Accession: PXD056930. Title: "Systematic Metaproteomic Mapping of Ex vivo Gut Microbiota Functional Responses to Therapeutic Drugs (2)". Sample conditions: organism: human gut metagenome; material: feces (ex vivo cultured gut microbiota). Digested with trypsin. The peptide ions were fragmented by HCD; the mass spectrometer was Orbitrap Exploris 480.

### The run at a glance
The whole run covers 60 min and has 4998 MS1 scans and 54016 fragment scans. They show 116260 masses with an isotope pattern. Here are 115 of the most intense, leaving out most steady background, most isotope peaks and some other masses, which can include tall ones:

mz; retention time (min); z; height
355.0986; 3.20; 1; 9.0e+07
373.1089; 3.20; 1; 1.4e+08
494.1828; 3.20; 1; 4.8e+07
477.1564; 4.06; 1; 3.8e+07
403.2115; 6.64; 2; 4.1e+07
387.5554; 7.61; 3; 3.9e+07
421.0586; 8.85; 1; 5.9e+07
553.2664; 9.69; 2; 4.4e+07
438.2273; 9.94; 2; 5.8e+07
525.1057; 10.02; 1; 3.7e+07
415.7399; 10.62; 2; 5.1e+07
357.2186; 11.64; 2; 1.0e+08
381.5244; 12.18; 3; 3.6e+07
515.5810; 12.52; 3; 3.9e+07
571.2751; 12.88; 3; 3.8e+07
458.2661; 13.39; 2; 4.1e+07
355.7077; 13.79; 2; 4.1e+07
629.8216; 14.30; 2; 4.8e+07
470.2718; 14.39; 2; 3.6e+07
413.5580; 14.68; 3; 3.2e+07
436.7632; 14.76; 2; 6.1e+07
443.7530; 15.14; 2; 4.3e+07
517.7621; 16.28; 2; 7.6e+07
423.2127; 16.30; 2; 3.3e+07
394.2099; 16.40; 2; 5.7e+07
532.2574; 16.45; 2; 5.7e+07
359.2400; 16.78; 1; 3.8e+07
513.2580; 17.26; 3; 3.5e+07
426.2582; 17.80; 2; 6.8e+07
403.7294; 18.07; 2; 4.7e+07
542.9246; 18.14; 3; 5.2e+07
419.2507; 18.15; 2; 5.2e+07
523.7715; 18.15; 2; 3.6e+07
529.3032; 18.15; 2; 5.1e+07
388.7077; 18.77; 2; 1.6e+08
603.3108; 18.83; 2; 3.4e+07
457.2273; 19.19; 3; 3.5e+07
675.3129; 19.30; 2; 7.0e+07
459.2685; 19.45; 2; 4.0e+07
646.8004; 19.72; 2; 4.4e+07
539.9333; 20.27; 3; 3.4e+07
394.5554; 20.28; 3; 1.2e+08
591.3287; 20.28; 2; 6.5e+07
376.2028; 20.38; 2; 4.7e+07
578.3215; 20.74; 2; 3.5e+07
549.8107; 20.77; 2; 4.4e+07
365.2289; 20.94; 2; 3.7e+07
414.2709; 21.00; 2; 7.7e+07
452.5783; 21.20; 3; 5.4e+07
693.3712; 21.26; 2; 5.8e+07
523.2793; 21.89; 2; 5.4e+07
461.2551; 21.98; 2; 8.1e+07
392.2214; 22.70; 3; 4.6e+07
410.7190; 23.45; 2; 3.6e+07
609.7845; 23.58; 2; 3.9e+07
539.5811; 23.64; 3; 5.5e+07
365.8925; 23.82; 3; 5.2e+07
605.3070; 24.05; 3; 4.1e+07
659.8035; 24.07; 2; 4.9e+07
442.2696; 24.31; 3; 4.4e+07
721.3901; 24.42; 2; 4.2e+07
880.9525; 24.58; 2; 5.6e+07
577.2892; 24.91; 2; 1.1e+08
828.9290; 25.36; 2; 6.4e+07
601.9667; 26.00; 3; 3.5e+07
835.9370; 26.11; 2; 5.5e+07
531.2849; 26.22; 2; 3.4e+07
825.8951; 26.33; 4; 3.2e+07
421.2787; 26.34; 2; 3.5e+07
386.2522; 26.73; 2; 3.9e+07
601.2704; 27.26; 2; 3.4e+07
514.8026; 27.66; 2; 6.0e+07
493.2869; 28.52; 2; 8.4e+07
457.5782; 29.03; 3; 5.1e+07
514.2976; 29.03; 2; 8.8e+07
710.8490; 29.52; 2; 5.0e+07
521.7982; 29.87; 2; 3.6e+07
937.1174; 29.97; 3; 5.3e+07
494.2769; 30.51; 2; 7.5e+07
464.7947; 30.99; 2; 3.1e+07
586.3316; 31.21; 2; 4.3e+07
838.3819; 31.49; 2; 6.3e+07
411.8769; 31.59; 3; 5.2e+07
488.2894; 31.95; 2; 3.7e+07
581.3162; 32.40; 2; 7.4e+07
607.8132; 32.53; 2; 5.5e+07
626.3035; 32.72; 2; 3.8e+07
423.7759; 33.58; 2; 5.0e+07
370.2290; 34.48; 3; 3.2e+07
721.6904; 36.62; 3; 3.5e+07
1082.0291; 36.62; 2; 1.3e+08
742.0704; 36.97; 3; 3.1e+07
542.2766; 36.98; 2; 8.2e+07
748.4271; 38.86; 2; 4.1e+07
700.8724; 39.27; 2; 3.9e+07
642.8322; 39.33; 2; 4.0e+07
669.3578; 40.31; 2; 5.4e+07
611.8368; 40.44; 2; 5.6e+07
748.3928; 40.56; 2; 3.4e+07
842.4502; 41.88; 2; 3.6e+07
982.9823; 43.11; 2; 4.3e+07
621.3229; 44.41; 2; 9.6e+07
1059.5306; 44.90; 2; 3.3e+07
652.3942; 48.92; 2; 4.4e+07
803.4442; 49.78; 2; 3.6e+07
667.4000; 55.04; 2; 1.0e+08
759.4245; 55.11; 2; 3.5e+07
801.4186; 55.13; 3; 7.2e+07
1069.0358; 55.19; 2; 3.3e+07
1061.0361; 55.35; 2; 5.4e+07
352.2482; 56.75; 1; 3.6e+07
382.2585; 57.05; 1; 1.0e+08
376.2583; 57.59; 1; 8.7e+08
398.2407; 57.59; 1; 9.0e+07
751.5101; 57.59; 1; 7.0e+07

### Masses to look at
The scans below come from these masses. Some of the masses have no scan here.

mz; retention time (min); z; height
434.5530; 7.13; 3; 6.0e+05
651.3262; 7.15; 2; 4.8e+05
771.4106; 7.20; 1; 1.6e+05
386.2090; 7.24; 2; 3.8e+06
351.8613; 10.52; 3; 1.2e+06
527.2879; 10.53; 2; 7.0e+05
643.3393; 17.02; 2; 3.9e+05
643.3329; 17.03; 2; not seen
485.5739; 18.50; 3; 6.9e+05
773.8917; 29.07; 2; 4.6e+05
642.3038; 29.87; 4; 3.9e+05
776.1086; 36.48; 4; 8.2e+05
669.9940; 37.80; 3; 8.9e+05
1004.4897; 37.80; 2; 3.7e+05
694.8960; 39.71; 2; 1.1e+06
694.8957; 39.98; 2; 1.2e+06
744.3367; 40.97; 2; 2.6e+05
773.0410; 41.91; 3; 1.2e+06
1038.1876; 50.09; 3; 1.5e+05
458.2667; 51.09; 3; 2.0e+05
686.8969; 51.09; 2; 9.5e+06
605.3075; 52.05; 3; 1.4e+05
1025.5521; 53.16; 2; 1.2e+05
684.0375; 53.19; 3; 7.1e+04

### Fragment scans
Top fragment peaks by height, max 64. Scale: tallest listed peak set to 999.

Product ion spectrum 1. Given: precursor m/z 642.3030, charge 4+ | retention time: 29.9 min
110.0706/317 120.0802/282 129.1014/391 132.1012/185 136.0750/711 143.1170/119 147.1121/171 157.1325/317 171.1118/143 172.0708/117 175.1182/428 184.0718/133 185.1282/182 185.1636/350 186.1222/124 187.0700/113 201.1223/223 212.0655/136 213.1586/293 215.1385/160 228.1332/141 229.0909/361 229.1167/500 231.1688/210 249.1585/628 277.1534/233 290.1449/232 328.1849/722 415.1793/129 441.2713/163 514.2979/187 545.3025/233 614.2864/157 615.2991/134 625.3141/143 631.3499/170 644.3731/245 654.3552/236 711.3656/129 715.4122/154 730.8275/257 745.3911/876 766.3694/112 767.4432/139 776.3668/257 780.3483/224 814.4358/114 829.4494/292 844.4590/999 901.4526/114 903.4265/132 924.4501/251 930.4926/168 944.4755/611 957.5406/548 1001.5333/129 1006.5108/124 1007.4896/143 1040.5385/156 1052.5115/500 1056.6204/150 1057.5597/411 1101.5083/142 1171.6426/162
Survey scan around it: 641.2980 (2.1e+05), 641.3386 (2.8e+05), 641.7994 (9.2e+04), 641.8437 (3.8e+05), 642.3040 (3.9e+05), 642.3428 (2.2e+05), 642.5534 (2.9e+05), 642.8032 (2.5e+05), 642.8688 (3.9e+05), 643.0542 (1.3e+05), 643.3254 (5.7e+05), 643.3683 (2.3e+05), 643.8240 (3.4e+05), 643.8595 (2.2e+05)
First choice: TPQHMQGINVAGYHEHFITDDR, 0.90
Fragment matches: immonium H = 110.0706; immonium F = 120.0802; immonium Y = 136.0750; a2 = 171.1118; y1 = 175.1182; y2 = 290.1449; y16³⁺ = 615.2991; y12²⁺ = 730.8275; y6 = 766.3694; b7 = 780.3483; y7 = 903.4265

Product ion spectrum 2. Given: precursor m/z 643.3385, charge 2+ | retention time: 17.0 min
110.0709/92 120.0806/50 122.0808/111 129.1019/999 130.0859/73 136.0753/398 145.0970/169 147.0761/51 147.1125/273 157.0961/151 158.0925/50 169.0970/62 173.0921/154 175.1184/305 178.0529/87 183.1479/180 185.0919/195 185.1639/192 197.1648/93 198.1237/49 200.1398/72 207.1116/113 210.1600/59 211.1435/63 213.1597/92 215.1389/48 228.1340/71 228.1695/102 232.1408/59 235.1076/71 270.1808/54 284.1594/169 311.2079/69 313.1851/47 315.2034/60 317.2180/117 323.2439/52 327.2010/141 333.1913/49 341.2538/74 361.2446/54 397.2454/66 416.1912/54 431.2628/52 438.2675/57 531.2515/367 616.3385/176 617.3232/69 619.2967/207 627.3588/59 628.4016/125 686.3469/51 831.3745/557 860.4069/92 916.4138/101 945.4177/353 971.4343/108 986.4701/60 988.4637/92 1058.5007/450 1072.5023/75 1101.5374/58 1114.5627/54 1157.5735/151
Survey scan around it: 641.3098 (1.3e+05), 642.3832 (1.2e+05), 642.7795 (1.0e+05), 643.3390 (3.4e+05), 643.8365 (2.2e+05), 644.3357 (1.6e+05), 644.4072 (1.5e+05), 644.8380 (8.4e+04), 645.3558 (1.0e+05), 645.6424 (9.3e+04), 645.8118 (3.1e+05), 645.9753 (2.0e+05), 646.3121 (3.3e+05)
First choice: KVINPDNC[Carbamidomethyl]LGR, 0.99
Fragment matches: y1-NH3 = 158.0925; y1 = 175.1184; b2-H2O = 210.1600; b2-NH3 = 211.1435; b2 = 228.1695; y2 = 232.1408; b3-H2O = 323.2439; internal VIN = 327.2010; b3 = 341.2538; y7²⁺ = 416.1912; b4-NH3 = 438.2675; y5 = 619.2967; y7 = 831.3745; y8 = 945.4177; y9 = 1058.5007; y10 = 1157.5735

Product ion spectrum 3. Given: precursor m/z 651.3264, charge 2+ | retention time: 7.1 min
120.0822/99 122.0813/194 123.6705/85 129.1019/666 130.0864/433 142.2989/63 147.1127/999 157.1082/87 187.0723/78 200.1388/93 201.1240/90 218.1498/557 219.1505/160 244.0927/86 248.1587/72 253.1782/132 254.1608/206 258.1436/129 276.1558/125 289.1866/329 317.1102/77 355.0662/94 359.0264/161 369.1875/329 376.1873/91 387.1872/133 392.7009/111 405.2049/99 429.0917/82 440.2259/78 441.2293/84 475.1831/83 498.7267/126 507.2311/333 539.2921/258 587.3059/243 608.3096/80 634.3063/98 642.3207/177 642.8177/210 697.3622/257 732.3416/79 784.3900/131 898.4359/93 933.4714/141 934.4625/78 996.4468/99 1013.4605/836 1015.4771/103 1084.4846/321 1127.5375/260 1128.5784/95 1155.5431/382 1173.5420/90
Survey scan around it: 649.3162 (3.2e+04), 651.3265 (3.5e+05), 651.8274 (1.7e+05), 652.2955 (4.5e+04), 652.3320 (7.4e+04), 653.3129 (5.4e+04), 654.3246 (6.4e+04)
First choice: RPDAVSASNDAAK, 0.99
Fragment matches: y1-H2O = 129.1019; y1-NH3 = 130.0864; y1 = 147.1127; internal DA = 187.0723; y2-H2O = 200.1388; y2-NH3 = 201.1240; y2 = 218.1498; y2 isotope = 219.1505; b2 = 254.1608; internal AVS = 258.1436; y3 = 289.1866; internal SND = 317.1102; b3 = 369.1875; y4-NH3 = 387.1872; b8²⁺ = 392.7009; b4 = 440.2259; b10-NH3²⁺ = 498.7267; b10²⁺ = 507.2311; b5 = 539.2921; b6-H2O = 608.3096; p-H2O²⁺ = 642.3207; p-NH3²⁺ = 642.8177; b7 = 697.3622; b8 = 784.3900; b9 = 898.4359; b10 = 1013.4605; y12-H2O = 1127.5375; b12 = 1155.5431

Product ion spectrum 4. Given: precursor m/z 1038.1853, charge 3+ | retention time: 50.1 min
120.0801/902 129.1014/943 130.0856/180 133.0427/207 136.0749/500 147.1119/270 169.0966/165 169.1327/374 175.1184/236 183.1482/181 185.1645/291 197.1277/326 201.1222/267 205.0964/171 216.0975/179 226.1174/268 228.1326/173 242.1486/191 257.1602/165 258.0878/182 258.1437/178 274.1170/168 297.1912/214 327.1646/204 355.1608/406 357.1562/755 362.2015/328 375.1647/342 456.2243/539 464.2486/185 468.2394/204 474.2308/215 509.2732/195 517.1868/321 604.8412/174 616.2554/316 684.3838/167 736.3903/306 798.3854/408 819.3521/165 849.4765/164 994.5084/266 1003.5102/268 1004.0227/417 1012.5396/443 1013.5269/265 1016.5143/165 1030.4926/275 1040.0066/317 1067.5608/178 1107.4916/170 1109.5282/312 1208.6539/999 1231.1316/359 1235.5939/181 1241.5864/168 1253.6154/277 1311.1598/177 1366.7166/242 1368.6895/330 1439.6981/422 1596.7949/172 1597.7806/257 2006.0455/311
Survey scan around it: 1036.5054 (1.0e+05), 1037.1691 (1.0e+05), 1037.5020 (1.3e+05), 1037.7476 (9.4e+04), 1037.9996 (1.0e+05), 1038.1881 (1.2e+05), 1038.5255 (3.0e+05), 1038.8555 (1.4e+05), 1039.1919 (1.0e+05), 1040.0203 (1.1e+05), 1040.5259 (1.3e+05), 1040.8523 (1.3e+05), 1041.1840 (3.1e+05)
First choice: FGSTVC[Carbamidomethyl]PC[Carbamidomethyl]VVPAKLDDGTPVYINLFSQK, 0.90
Fragment matches: immonium F = 120.0801; y1-H2O = 129.1014; y1-NH3 = 130.0856; immonium C(cam) = 133.0427; immonium Y = 136.0749; y1 = 147.1119; b2 = 205.0964; y2-H2O = 257.1602; y2-NH3 = 258.1437; b3-H2O = 274.1170; internal PAK = 297.1912; internal VC[Carbamidomethyl]P = 357.1562; y3 = 362.2015; b4-H2O = 375.1647; internal PC[Carbamidomethyl]VV = 456.2243; b5-H2O = 474.2308; y4 = 509.2732; internal VC[Carbamidomethyl]PC[Carbamidomethyl] = 517.1868; y10²⁺ = 604.8412; y6 = 736.3903; y7 = 849.4765; y18-H2O²⁺ = 994.5084; y18²⁺ = 1003.5102; y8 = 1012.5396; b10 = 1107.4916; y10 = 1208.6539; y22²⁺ = 1231.1316; y23²⁺ = 1311.1598; y12 = 1366.7166; y14 = 1596.7949; y18 = 2006.0455

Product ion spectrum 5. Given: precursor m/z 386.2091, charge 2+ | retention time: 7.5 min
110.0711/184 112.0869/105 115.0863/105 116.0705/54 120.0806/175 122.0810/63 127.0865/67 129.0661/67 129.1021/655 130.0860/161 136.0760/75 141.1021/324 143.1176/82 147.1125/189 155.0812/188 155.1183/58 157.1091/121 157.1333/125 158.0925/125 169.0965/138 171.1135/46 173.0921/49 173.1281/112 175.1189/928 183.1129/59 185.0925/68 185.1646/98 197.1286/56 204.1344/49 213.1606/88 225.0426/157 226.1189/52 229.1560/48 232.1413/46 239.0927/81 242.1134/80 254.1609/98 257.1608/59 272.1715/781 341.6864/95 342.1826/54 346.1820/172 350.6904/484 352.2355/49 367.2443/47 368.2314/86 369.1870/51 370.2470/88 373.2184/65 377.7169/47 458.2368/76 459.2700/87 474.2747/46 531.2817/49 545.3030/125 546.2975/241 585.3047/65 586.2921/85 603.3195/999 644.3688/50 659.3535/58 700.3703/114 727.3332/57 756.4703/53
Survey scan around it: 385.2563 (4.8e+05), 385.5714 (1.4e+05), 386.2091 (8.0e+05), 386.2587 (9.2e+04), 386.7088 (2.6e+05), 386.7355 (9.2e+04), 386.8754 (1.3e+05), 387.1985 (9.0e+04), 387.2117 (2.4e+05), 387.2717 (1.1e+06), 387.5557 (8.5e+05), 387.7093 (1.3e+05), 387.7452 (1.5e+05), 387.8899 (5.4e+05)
First choice: APGSIGNR, 0.90
Fragment matches: immonium R-NH3 = 112.0869; internal PG-CO = 127.0865; a2 = 141.1021; internal IG-CO = 143.1176; internal PG = 155.0812; y1-H2O = 157.1091; y1-NH3 = 158.0925; b2 = 169.0965; internal IG = 171.1135; y1 = 175.1189; b3 = 226.1189; internal PGS = 242.1134; y7-H2O²⁺ = 341.6864; y3 = 346.1820; y7²⁺ = 350.6904; y4 = 459.2700; y5 = 546.2975; y6-H2O = 585.3047; y6-NH3 = 586.2921; y6 = 603.3195; y7 = 700.3703

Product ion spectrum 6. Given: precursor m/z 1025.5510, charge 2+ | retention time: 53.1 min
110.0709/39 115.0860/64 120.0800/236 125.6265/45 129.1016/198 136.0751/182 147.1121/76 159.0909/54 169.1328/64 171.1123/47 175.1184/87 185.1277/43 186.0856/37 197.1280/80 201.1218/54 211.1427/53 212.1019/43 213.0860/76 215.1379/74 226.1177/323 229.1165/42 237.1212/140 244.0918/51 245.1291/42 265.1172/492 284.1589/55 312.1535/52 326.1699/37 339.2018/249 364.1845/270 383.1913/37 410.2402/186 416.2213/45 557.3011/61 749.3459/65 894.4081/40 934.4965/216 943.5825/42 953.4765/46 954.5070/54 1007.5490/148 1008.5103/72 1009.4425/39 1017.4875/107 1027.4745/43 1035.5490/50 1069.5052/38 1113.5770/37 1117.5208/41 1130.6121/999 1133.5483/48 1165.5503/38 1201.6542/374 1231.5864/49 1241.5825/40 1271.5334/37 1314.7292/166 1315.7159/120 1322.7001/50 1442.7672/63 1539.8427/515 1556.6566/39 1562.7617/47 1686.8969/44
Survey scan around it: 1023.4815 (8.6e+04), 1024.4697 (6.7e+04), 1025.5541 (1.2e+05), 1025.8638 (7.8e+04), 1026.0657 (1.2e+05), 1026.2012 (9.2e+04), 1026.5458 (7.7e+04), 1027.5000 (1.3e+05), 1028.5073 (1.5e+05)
First choice: TYVFPQLAPVPELSYAVR, 0.90
Fragment matches: immonium F = 120.0800; immonium Y = 136.0751; internal PV-CO = 169.1328; internal AV = 171.1123; y1 = 175.1184; internal LA = 185.1277; internal PV = 197.1280; internal LS = 201.1218; internal PQ = 226.1177; a2 = 237.1212; internal FP = 245.1291; b2 = 265.1172; internal VPE = 326.1699; internal PQL = 339.2018; b3 = 364.1845; internal PQLA = 410.2402; y10-NH3²⁺ = 557.3011; y8 = 934.4965; y10-NH3 = 1113.5770; y10 = 1130.6121; y11 = 1201.6542; y12 = 1314.7292; y13 = 1442.7672; y14 = 1539.8427; y15 = 1686.8969

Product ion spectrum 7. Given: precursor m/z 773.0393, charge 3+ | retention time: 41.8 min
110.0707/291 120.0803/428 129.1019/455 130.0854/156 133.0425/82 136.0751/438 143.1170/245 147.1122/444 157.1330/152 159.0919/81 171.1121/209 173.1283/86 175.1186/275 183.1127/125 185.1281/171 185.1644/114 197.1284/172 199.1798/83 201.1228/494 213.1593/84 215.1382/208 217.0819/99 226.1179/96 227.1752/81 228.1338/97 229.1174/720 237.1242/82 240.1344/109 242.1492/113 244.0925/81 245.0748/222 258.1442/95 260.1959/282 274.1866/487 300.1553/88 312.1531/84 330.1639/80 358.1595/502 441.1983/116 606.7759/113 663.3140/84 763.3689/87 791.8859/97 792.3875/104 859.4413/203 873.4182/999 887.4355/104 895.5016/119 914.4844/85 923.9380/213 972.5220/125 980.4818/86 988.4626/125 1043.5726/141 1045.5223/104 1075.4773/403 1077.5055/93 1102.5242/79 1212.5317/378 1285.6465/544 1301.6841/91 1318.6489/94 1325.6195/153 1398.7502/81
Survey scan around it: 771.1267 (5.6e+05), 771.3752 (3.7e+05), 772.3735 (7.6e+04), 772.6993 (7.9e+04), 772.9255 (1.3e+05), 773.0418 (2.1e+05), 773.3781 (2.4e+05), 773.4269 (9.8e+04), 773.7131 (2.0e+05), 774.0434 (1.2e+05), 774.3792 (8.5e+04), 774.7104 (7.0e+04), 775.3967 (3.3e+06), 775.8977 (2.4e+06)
First choice: IDELTYGSILHSDPNLC[Carbamidomethyl]DVR, 0.99
Fragment matches: immonium H = 110.0707; immonium C(cam) = 133.0425; immonium Y = 136.0751; y1 = 175.1186; internal LT-H2O = 197.1284; internal IL-CO = 199.1798; a2 = 201.1228; internal LT = 215.1382; internal DE-CO = 217.0819; internal IL = 227.1752; internal NL = 228.1338; b2 = 229.1174; internal GSI-H2O = 240.1344; internal DE = 245.0748; internal GSI = 258.1442; y2 = 274.1866; a3 = 330.1639; b3 = 358.1595; y10²⁺ = 606.7759; y11²⁺ = 663.3140; y13²⁺ = 763.3689; y14²⁺ = 791.8859; b7 = 792.3875; y7 = 873.4182; y16²⁺ = 923.9380; y17²⁺ = 980.4818; y8 = 988.4626; y9 = 1075.4773; y19²⁺ = 1102.5242; y10 = 1212.5317; y11 = 1325.6195

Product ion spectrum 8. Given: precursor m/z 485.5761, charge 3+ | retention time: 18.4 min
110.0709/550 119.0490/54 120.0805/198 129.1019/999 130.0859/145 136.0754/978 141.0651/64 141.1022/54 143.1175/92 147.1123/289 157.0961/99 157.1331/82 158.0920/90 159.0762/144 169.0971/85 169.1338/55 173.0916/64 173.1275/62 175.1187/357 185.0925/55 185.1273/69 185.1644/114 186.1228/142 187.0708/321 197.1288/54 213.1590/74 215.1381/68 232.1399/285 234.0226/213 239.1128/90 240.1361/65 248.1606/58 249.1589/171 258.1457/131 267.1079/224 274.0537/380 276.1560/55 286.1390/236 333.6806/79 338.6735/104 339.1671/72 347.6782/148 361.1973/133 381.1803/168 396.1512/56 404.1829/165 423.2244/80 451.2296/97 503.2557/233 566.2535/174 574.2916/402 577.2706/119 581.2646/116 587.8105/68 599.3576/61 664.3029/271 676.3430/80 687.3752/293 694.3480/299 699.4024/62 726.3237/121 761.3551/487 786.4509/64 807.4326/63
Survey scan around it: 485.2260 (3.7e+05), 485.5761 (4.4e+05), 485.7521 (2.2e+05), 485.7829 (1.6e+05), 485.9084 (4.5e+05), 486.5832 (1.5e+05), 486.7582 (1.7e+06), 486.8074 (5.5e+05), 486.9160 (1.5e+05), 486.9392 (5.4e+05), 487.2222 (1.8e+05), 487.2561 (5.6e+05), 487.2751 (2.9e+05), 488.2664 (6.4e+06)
First choice: HEEGKLPSSEWR, 0.90
Fragment matches: immonium H = 110.0709; y1-NH3 = 158.0920; y1 = 175.1187; a2 = 239.1128; b2 = 267.1079; b6-H2O²⁺ = 338.6735; b6-NH3²⁺ = 339.1671; b6²⁺ = 347.6782; y2 = 361.1973; y6²⁺ = 381.1803; b3 = 396.1512; y4 = 577.2706; b5 = 581.2646; y5 = 664.3029; b6-H2O = 676.3430; b6 = 694.3480; y6 = 761.3551

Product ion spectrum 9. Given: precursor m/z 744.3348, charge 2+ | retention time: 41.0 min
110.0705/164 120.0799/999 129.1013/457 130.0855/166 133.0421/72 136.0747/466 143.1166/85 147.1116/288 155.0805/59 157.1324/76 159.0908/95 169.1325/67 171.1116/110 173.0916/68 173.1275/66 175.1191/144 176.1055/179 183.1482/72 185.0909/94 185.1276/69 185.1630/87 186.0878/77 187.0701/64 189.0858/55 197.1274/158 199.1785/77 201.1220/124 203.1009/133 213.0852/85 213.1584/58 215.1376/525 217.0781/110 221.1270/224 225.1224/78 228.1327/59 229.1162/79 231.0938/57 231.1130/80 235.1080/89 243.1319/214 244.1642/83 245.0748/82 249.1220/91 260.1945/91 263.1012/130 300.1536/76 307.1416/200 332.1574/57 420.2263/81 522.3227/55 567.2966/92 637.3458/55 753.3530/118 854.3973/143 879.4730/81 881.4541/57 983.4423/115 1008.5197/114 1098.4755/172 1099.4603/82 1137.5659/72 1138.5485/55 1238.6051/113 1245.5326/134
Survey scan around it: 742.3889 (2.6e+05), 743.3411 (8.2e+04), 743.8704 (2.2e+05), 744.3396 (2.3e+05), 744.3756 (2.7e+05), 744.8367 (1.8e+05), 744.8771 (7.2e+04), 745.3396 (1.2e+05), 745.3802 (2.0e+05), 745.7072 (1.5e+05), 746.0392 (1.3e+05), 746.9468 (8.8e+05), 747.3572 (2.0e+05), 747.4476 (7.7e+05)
First choice: ELFDETGEFLC[Carbamidomethyl]K, 0.99
Fragment matches: immonium F = 120.0799; y1-H2O = 129.1013; y1-NH3 = 130.0855; immonium C(cam) = 133.0421; y1 = 147.1116; a2 = 215.1376; b2-H2O = 225.1224; b2 = 243.1319; y2 = 307.1416; y3 = 420.2263; y4 = 567.2966; y6 = 753.3530; y7 = 854.3973; y8 = 983.4423; y9 = 1098.4755; y10 = 1245.5326

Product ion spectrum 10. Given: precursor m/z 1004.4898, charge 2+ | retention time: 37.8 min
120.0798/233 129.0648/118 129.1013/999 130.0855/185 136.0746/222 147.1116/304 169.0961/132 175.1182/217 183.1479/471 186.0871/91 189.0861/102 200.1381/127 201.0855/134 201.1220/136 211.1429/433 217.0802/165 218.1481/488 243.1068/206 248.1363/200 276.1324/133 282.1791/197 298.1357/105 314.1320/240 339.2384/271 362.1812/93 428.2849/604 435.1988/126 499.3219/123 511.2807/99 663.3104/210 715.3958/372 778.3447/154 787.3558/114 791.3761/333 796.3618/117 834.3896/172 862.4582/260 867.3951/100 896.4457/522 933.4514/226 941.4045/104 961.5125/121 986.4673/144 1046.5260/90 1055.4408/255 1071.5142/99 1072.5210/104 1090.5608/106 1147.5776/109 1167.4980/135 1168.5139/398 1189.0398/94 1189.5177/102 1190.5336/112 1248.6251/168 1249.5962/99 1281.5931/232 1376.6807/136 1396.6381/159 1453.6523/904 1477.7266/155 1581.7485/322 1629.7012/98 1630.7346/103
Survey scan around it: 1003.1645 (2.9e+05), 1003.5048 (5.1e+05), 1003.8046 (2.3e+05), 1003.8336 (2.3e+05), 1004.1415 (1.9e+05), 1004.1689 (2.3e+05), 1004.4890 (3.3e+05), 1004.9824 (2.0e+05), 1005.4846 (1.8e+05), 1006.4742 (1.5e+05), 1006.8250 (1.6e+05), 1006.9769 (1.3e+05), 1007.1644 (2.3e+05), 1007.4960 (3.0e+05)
First choice: SEPIKGDLLNYDEVMER, 0.99
Fragment matches: immonium Y = 136.0746; y1 = 175.1182; a2 = 189.0861; b2 = 217.0802; b3 = 314.1320; internal PIK = 339.2384; y3 = 435.1988; internal PIKGD = 511.2807; y5 = 663.3104; y6 = 778.3447; y13²⁺ = 791.3761; y15²⁺ = 896.4457; y7 = 941.4045; y8 = 1055.4408; y9 = 1168.5139; y10 = 1281.5931; y11 = 1396.6381; y12 = 1453.6523; y13 = 1581.7485

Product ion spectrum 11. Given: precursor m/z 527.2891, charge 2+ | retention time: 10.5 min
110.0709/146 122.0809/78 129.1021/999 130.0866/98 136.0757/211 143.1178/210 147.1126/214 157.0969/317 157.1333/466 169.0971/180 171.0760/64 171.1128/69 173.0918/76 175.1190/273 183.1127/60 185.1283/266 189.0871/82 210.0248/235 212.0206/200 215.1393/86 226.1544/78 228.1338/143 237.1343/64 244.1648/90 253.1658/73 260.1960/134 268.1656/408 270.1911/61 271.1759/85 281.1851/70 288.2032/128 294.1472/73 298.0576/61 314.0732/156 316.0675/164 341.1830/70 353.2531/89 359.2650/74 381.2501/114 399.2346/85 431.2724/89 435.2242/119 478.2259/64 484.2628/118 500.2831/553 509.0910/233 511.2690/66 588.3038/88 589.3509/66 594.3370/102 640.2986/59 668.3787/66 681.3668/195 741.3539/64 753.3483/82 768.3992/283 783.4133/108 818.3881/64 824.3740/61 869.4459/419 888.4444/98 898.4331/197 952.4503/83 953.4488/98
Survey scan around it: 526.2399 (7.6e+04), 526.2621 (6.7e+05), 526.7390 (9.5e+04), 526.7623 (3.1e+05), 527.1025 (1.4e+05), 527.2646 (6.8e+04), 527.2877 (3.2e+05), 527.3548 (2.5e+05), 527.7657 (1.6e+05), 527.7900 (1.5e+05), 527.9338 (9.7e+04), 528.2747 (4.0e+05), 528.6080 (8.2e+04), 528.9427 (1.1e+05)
First choice: ALTSSYAGRK, 0.99
Fragment matches: y1-H2O = 129.1021; y1-NH3 = 130.0866; immonium Y = 136.0757; y1 = 147.1126; a2 = 157.1333; b2 = 185.1283; b3-H2O = 268.1656; y6²⁺ = 341.1830; y4 = 431.2724; y8²⁺ = 435.2242; y5 = 594.3370; y6 = 681.3668; y7 = 768.3992; y8 = 869.4459

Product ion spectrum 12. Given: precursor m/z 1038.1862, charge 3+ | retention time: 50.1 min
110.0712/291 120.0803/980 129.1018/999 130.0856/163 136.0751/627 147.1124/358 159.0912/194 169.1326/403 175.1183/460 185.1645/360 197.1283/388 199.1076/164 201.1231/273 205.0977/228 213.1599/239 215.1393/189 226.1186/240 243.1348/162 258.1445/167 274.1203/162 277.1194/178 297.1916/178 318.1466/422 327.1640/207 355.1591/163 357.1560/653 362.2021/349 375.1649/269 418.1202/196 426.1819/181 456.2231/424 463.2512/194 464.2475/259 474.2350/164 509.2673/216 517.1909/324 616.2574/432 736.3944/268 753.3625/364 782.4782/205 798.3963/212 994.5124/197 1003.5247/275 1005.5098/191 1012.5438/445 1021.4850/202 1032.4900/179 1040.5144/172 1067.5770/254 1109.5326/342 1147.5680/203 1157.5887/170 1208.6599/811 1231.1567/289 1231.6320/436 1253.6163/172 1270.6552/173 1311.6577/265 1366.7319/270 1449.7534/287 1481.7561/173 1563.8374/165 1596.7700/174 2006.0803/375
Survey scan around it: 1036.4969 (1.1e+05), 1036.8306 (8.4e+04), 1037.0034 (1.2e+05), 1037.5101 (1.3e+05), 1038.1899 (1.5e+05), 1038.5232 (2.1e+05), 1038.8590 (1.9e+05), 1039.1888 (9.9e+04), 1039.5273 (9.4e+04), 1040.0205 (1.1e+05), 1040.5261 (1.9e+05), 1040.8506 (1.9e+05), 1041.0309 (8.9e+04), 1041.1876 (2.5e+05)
Same precursor as scan 4 and at about the same time. Shared peaks include that scan's y6, y8, y10, y12, y14, y18, y18²⁺ and y22²⁺.
First choice: FGSTVC[Carbamidomethyl]PC[Carbamidomethyl]VVPAKLDDGTPVYINLFSQK, 0.90
Fragment matches: immonium F = 120.0803; y1-H2O = 129.1018; y1-NH3 = 130.0856; immonium Y = 136.0751; y1 = 147.1124; b2 = 205.0977; y2-NH3 = 258.1445; b3-H2O = 274.1203; internal PAK = 297.1916; internal VC[Carbamidomethyl]P = 357.1560; y3 = 362.2021; b4-H2O = 375.1649; internal C[Carbamidomethyl]PC[Carbamidomethyl] = 418.1202; internal PC[Carbamidomethyl]VV = 456.2231; b5-H2O = 474.2350; y4 = 509.2673; internal VC[Carbamidomethyl]PC[Carbamidomethyl] = 517.1909; y6 = 736.3944; y18-H2O²⁺ = 994.5124; y18²⁺ = 1003.5247; y8 = 1012.5438; y10 = 1208.6599; y22²⁺ = 1231.1567; y12 = 1366.7319; y13 = 1481.7561; y14 = 1596.7700; y18 = 2006.0803

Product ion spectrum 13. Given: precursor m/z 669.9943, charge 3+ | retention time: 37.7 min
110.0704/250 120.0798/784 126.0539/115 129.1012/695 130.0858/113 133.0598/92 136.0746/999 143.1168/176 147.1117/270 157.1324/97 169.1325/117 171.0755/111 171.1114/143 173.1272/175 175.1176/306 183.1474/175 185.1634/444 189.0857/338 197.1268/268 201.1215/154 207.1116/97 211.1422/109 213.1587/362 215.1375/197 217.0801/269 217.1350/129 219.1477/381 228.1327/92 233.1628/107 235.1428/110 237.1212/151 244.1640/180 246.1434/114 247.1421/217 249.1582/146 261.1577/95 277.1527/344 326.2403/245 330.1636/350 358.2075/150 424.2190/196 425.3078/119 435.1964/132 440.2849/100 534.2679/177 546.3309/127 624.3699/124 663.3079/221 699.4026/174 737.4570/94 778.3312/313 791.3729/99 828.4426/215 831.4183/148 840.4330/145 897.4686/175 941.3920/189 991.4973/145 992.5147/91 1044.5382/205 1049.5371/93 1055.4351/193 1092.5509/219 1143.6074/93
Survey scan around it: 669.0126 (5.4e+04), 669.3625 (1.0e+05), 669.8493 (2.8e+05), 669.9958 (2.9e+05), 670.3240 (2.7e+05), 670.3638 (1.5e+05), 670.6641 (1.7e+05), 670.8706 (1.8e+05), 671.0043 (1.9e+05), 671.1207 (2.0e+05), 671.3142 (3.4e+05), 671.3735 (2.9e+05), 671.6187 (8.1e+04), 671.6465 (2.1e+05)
The same neutral mass as scan 10, at another charge and at about the same time. The peaks in common include that scan's b2, y1, y3, y5, y6, y7, y8 and y13²⁺.
First choice: SEPIKGDLLNYDEVMER, 0.99
Fragment matches: immonium Y = 136.0746; y1 = 175.1176; a2 = 189.0857; b2 = 217.0801; y3 = 435.1964; y4 = 534.2679; y5 = 663.3079; y6 = 778.3312; y13²⁺ = 791.3729; b8 = 840.4330; y7 = 941.3920; b10-H2O = 1049.5371; y8 = 1055.4351

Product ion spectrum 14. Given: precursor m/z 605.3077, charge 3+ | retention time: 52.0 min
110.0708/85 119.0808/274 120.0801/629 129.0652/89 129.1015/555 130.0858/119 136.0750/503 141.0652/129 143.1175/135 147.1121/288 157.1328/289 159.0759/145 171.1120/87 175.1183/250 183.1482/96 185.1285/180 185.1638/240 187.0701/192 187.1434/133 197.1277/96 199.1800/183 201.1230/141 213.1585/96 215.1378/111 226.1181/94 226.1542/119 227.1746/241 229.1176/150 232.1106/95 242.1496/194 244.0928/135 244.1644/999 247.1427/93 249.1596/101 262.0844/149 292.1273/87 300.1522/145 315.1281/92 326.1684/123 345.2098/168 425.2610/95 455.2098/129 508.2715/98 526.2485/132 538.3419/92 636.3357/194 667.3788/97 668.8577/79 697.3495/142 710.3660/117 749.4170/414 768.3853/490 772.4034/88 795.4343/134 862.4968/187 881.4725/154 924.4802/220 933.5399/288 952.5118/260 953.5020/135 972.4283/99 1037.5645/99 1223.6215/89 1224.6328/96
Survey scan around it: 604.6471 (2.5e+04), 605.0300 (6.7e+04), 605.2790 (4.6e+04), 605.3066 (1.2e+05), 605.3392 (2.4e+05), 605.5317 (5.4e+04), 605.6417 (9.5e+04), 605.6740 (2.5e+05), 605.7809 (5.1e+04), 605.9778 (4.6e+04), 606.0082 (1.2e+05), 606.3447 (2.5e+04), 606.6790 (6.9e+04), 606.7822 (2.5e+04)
First choice: ADQYLDALEQEIIHR, 0.99
Fragment matches: immonium H = 110.0708; immonium Y = 136.0750; a2 = 159.0759; y1 = 175.1183; b2 = 187.0701; b3 = 315.1281; y3 = 425.2610; y4 = 538.3419; y5 = 667.3788; y11²⁺ = 668.8577; y6 = 795.4343; y7 = 924.4802; y8 = 1037.5645; y10 = 1223.6215; y10 isotope = 1224.6328
Likely co-fragmented peptide: NKPLDEALAILQYTPK (3+, m/z 605.34): y1 = 147.1121; y2 = 244.1644; y3 = 345.2098; y4 = 508.2715; b6 = 697.3495; y6 = 749.4170; b7 = 768.3853; y7 = 862.4968

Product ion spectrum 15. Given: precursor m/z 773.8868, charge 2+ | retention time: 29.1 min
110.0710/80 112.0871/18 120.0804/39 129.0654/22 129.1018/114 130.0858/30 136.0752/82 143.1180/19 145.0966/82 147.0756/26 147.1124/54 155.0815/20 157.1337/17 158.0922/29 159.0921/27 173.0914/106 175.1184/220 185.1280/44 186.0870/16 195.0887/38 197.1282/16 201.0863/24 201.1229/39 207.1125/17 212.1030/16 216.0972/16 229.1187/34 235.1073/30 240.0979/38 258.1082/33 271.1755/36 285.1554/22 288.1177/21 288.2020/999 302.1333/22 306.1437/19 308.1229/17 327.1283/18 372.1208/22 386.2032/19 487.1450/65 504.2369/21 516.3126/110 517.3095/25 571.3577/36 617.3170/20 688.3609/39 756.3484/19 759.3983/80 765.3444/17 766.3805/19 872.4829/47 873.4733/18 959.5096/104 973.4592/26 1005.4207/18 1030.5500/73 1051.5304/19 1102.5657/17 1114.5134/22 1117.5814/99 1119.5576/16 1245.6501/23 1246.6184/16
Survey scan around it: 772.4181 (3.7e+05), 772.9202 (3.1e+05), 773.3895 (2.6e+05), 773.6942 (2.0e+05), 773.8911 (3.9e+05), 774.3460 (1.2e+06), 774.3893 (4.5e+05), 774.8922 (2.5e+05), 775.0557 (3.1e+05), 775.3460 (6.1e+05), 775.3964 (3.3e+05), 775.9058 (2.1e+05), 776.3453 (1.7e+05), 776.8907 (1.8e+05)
First choice: TAEQSASIAAIEAER, 0.99
Fragment matches: immonium R-NH3 = 112.0871; a2 = 145.0966; b2-H2O = 155.0815; y1-NH3 = 158.0922; b2 = 173.0914; y1 = 175.1184; b3 = 302.1333; y4 = 504.2369; y5 = 617.3170; y6 = 688.3609; y7 = 759.3983; y8 = 872.4829; y9 = 959.5096; y10 = 1030.5500; y11 = 1117.5814; y12 = 1245.6501

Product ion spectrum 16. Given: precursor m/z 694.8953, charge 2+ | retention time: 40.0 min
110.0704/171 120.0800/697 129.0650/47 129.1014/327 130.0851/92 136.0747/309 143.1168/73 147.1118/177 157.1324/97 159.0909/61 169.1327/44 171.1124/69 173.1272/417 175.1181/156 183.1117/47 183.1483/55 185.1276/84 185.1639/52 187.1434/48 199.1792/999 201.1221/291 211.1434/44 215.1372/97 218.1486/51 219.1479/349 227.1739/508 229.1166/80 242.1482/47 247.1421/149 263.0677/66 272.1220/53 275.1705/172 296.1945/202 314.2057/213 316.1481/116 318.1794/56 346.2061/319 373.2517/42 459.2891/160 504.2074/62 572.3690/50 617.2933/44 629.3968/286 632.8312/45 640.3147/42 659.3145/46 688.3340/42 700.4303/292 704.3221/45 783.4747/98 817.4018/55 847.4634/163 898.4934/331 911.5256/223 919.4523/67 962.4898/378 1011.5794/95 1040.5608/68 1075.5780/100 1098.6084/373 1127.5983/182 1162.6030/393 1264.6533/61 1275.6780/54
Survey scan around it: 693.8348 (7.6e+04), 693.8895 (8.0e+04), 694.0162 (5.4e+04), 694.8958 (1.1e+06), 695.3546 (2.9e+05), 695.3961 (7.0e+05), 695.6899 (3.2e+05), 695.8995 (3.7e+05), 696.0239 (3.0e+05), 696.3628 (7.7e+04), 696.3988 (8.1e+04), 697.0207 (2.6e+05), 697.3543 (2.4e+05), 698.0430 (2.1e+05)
First choice: ILSLDM[Oxidation]AGLIAGAK, 0.99
Fragment matches: internal AG = 129.0650; y1-H2O = 129.1014; y1-NH3 = 130.0851; internal GL-CO = 143.1168; y1 = 147.1118; internal IA-CO = 157.1324; internal GL = 171.1124; internal IA = 185.1276; a2 = 199.1792; y2-NH3 = 201.1221; y2 = 218.1486; b2 = 227.1739; internal LD = 229.1166; internal AGL = 242.1482; internal DM[Oxidation] = 263.0677; y3 = 275.1705; b3-H2O = 296.1945; b3 = 314.2057; internal SLD = 316.1481; y4 = 346.2061; y5 = 459.2891; y6 = 572.3690; y7 = 629.3968; y8 = 700.4303; b8 = 817.4018; y9 = 847.4634; y10-CH4SO = 898.4934; y10 = 962.4898; y11-CH4SO = 1011.5794; y11 = 1075.5780; y12-CH4SO = 1098.6084; y12 = 1162.6030; y13 = 1275.6780
Likely co-fragmented peptide: FVALMEEHSEPLNVDVVR (3+, m/z 695.36): y1 = 175.1181; b2 = 247.1421; b3 = 318.1794; y3 = 373.2517; y8 = 911.5256; y9 = 1040.5608; y10 = 1127.5983; y11 = 1264.6533

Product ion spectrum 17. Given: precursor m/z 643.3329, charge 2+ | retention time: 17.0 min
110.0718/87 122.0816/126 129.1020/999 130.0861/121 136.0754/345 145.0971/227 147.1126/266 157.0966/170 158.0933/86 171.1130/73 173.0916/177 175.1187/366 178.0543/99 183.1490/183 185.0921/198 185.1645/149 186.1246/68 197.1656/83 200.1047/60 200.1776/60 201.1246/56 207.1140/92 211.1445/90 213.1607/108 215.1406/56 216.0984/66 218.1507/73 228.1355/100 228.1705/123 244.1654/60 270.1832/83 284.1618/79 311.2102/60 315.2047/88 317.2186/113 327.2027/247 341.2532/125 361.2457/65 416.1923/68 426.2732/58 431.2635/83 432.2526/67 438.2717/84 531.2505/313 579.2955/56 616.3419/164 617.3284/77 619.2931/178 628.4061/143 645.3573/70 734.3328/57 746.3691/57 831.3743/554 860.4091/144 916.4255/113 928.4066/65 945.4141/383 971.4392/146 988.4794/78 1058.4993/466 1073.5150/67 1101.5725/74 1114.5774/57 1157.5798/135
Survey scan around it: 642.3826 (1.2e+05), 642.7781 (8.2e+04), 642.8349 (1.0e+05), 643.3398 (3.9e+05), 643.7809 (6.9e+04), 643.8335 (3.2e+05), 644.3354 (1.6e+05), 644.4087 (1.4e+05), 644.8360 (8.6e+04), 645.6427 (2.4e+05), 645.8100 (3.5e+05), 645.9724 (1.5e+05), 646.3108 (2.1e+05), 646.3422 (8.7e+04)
The same precursor as scan 2 and at about the same time. Recurring here: scan 2's b3, y1, y5, y7, y7²⁺, y8, y9 and y10.
First choice: KVINPDNC[Carbamidomethyl]LGR, 0.90
Fragment matches: y1-NH3 = 158.0933; y1 = 175.1187; a2 = 200.1776; b2-NH3 = 211.1445; b2 = 228.1705; internal VIN = 327.2027; b3 = 341.2532; y7²⁺ = 416.1923; b4-NH3 = 438.2717; y10²⁺ = 579.2955; y5 = 619.2931; y6 = 734.3328; y7 = 831.3743; y8-NH3 = 928.4066; y8 = 945.4141; y9 = 1058.4993; y10 = 1157.5798

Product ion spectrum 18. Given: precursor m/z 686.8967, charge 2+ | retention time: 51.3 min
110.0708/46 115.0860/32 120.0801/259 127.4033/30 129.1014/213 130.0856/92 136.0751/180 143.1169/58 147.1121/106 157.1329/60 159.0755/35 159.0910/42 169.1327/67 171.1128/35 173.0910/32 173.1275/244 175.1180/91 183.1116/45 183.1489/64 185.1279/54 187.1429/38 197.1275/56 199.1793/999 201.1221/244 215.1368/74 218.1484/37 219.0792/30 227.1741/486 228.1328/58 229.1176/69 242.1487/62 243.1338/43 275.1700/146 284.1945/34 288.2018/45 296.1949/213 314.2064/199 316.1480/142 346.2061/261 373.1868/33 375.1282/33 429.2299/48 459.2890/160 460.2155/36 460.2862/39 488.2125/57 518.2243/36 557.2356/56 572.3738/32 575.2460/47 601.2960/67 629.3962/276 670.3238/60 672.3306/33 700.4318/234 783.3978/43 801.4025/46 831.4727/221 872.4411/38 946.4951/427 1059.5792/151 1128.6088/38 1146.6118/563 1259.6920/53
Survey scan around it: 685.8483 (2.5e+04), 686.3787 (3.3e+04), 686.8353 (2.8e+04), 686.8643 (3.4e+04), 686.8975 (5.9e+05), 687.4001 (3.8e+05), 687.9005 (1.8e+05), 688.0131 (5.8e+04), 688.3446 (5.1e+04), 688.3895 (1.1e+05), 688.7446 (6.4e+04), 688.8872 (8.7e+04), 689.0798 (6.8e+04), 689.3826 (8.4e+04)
Relative to scan 16, this peptide measures about 16.00 Da lighter. Shared peaks include that scan's y1, y2, y3, y4, y5, y6, y7 and y8. Shifted by that mass: scan 16's y9 to 831.4727, y10 to 946.4951, y11 to 1059.5792, y12 to 1146.6118, y13 to 1259.6920.
First choice: ILSLDMAGLIAGAK, 0.99
Fragment matches: y1-H2O = 129.1014; y1-NH3 = 130.0856; internal GL-CO = 143.1169; y1 = 147.1121; internal IA-CO = 157.1329; internal GL = 171.1128; internal IA = 185.1279; a2 = 199.1793; y2-NH3 = 201.1221; y2 = 218.1484; b2 = 227.1741; internal LD = 229.1176; internal AGL = 242.1487; y3 = 275.1700; internal GLI = 284.1945; b3-H2O = 296.1949; b3 = 314.2064; internal SLD = 316.1480; y4 = 346.2061; internal MAGL = 373.1868; internal DMAG = 375.1282; internal LSLD = 429.2299; y5 = 459.2890; y6 = 572.3738; y7 = 629.3962; y8 = 700.4318; b8-H2O = 783.3978; y9 = 831.4727; y10 = 946.4951; y11 = 1059.5792; y12-H2O = 1128.6088; y12 = 1146.6118; y13 = 1259.6920

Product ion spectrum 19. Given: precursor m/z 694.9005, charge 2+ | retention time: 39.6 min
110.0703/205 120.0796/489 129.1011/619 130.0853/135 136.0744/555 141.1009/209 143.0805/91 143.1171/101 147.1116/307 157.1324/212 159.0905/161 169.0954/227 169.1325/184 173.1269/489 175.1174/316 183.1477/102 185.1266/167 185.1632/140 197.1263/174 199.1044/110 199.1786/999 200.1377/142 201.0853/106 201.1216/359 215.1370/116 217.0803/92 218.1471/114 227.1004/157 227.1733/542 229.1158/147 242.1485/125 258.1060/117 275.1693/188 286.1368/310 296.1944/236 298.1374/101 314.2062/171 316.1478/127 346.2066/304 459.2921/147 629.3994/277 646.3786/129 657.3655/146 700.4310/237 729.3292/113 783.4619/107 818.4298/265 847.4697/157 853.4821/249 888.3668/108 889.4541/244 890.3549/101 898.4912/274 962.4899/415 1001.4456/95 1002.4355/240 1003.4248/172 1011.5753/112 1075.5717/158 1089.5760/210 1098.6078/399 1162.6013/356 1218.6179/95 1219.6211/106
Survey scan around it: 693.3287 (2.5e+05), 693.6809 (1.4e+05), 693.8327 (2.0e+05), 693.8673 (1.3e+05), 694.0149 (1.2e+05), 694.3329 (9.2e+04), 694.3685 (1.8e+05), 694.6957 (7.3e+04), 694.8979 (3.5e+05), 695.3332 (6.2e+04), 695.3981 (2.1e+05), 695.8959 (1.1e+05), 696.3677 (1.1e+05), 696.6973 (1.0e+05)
Same precursor as scan 16 and at about the same time. The peaks in common include scan 16's y4, y5, y7, y8, y9, y10, y11 and y12.
First choice: ILSLDM[Oxidation]AGLIAGAK, 0.90
Fragment matches: y1-H2O = 129.1011; y1-NH3 = 130.0853; y1 = 147.1116; a2 = 199.1786; y2-H2O = 200.1377; y2-NH3 = 201.1216; y2 = 218.1471; b2 = 227.1733; internal AGL = 242.1485; y3 = 275.1693; b3-H2O = 296.1944; internal SLD-H2O = 298.1374; b3 = 314.2062; internal SLD = 316.1478; y4 = 346.2066; y5 = 459.2921; y7 = 629.3994; y8 = 700.4310; y9-CH4SO = 783.4619; y9 = 847.4697; y10-CH4SO = 898.4912; y10 = 962.4899; y11-CH4SO = 1011.5753; y11 = 1075.5717; y12-CH4SO = 1098.6078; y12 = 1162.6013

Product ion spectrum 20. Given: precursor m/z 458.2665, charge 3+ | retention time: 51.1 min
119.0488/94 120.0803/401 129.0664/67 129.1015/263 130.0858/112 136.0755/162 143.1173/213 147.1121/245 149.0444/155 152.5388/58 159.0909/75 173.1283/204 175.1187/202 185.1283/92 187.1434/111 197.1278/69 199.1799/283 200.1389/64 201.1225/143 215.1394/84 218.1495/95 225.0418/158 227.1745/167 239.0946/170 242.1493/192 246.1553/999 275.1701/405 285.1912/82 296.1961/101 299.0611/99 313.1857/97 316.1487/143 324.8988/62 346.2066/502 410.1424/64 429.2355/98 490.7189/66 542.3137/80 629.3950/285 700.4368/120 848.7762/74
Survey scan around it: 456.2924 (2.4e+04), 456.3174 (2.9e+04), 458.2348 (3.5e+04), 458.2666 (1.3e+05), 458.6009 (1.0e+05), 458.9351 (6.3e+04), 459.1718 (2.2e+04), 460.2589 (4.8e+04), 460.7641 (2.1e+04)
Same neutral mass as scan 18, in a different charge state and at about the same time. Recurring here: that scan's b2, y1, y2, y3, y4, y7 and y8.
First choice: ILSLDMAGLIAGAK, 0.99
Fragment matches: y1-H2O = 129.1015; y1-NH3 = 130.0858; y1 = 147.1121; a2 = 199.1799; y2-H2O = 200.1389; y2-NH3 = 201.1225; y2 = 218.1495; b2 = 227.1745; internal AGL = 242.1493; y3 = 275.1701; b3-H2O = 296.1961; internal IAGA = 313.1857; internal SLD = 316.1487; y4 = 346.2066; internal LSLD = 429.2355; b5 = 542.3137; y7 = 629.3950; y8 = 700.4368

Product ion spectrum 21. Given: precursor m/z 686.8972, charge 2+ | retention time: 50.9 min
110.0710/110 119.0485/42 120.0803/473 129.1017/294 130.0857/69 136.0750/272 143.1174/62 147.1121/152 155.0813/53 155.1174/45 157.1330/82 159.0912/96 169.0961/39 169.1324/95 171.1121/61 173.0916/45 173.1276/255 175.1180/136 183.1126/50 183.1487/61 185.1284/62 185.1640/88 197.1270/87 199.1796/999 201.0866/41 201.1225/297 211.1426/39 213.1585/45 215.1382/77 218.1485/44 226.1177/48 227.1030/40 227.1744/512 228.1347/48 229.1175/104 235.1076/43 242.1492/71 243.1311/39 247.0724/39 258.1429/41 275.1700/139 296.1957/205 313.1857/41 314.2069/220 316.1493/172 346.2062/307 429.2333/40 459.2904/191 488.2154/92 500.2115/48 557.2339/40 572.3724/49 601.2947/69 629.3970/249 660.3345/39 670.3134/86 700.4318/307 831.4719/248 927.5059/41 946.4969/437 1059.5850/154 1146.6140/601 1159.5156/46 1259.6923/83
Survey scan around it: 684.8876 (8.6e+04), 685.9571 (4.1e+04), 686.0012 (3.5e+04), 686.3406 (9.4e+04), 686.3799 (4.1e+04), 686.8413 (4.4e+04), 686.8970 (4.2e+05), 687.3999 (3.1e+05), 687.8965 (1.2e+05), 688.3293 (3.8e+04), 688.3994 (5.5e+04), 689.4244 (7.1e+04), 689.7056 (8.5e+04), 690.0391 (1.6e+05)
Same precursor as scan 18 and at about the same time. Shared peaks include that scan's y6, y7, y8, y9, y10, y11, y12 and y13.
First choice: ILSLDMAGLIAGAK, 0.99
Fragment matches: y1-H2O = 129.1017; y1-NH3 = 130.0857; internal GL-CO = 143.1174; y1 = 147.1121; internal IA-CO = 157.1330; internal GL = 171.1121; internal IA = 185.1284; a2 = 199.1796; y2-NH3 = 201.1225; y2 = 218.1485; b2 = 227.1744; internal LD = 229.1175; internal AGL = 242.1492; internal DM = 247.0724; y3-NH3 = 258.1429; y3 = 275.1700; b3-H2O = 296.1957; internal IAGA = 313.1857; b3 = 314.2069; internal SLD = 316.1493; y4 = 346.2062; internal LSLD = 429.2333; y5 = 459.2904; y6 = 572.3724; y7 = 629.3970; y8 = 700.4318; y9 = 831.4719; y10 = 946.4969; y11 = 1059.5850; y12 = 1146.6140; y13 = 1259.6923

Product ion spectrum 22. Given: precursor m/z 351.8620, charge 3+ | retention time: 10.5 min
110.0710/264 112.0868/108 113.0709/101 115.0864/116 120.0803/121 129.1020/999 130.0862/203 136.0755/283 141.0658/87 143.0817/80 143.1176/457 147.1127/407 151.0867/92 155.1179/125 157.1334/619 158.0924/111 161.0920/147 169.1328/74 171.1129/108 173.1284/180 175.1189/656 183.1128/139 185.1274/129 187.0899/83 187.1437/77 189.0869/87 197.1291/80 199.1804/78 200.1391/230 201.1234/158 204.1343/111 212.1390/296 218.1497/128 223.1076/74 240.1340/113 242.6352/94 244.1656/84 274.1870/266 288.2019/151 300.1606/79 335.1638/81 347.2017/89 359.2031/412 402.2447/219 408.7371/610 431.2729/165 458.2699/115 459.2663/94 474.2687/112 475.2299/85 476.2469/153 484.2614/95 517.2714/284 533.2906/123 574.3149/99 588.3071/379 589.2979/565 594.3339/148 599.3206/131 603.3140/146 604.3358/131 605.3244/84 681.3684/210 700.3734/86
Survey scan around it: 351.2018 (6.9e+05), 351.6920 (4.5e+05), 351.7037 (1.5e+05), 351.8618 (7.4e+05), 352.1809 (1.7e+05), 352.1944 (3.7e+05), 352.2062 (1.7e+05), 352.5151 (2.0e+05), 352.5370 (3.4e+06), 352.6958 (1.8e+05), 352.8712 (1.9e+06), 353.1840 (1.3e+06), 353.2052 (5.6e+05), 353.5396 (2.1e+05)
The same neutral mass as scan 11, at another charge and at about the same time. Recurring here: scan 11's b2, y1, y4, y5 and y6.
First choice: ALTSSYAGRK, 0.98
Fragment matches: immonium R-NH3 = 112.0868; y1-H2O = 129.1020; y1-NH3 = 130.0862; immonium Y = 136.0755; y1 = 147.1127; a2 = 157.1334; b2 = 185.1274; y4 = 431.2729; y5 = 594.3339; y6 = 681.3684

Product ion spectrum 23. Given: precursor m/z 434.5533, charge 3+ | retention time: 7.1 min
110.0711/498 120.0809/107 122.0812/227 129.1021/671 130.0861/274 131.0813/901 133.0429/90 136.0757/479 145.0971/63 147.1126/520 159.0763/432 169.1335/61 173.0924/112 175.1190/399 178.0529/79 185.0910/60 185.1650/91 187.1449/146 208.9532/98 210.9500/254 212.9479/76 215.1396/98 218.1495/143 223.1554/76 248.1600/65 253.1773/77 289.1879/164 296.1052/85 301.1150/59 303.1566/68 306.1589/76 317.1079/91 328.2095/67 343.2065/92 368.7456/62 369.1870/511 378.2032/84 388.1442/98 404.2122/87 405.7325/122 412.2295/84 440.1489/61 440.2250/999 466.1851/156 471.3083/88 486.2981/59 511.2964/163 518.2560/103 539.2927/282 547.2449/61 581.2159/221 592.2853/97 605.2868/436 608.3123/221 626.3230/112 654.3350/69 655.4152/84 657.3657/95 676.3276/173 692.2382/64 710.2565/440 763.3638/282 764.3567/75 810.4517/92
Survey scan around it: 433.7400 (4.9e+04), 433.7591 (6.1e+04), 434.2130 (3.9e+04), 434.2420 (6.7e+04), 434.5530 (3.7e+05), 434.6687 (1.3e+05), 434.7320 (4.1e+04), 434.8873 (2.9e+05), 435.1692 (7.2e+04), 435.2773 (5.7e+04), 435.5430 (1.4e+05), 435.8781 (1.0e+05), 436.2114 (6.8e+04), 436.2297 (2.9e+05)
Same neutral mass as scan 3, in a different charge state and at about the same time. Recurring here: that scan's b3, b4, b5, y1, y2 and y3.
First choice: RPDAVSASNDAAK, 0.99
Fragment matches: y1-H2O = 129.1021; y1-NH3 = 130.0861; y3²⁺ = 145.0971; y1 = 147.1126; y2 = 218.1495; y3 = 289.1879; internal NDA = 301.1150; internal SND = 317.1079; b3 = 369.1870; internal ASND = 388.1442; y4 = 404.2122; a4 = 412.2295; b4 = 440.2250; a5 = 511.2964; y5 = 518.2560; b5 = 539.2927; y6 = 605.2868; b6-H2O = 608.3123; b6 = 626.3230; y7 = 676.3276; y8 = 763.3638

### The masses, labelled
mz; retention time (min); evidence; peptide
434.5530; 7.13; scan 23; RPDAVSASNDAAK
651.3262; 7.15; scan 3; RPDAVSASNDAAK
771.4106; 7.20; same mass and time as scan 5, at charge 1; APGSIGNR
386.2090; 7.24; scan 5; APGSIGNR
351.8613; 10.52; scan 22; ALTSSYAGRK
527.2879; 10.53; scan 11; ALTSSYAGRK
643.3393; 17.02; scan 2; KVINPDNC[Carbamidomethyl]LGR
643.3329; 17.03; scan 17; KVINPDNC[Carbamidomethyl]LGR
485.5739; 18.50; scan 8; HEEGKLPSSEWR
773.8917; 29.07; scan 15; TAEQSASIAAIEAER
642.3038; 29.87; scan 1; TPQHMQGINVAGYHEHFITDDR
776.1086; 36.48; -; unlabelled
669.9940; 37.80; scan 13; SEPIKGDLLNYDEVMER
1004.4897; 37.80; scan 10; SEPIKGDLLNYDEVMER
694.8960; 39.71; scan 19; ILSLDM[Oxidation]AGLIAGAK
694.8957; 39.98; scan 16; ILSLDM[Oxidation]AGLIAGAK
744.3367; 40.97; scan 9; ELFDETGEFLC[Carbamidomethyl]K
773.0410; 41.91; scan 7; IDELTYGSILHSDPNLC[Carbamidomethyl]DVR
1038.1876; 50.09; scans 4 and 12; FGSTVC[Carbamidomethyl]PC[Carbamidomethyl]VVPAKLDDGTPVYINLFSQK
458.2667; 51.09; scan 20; ILSLDMAGLIAGAK
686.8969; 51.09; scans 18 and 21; ILSLDMAGLIAGAK
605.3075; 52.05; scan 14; ADQYLDALEQEIIHR
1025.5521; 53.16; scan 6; TYVFPQLAPVPELSYAVR
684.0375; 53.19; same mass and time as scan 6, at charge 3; TYVFPQLAPVPELSYAVR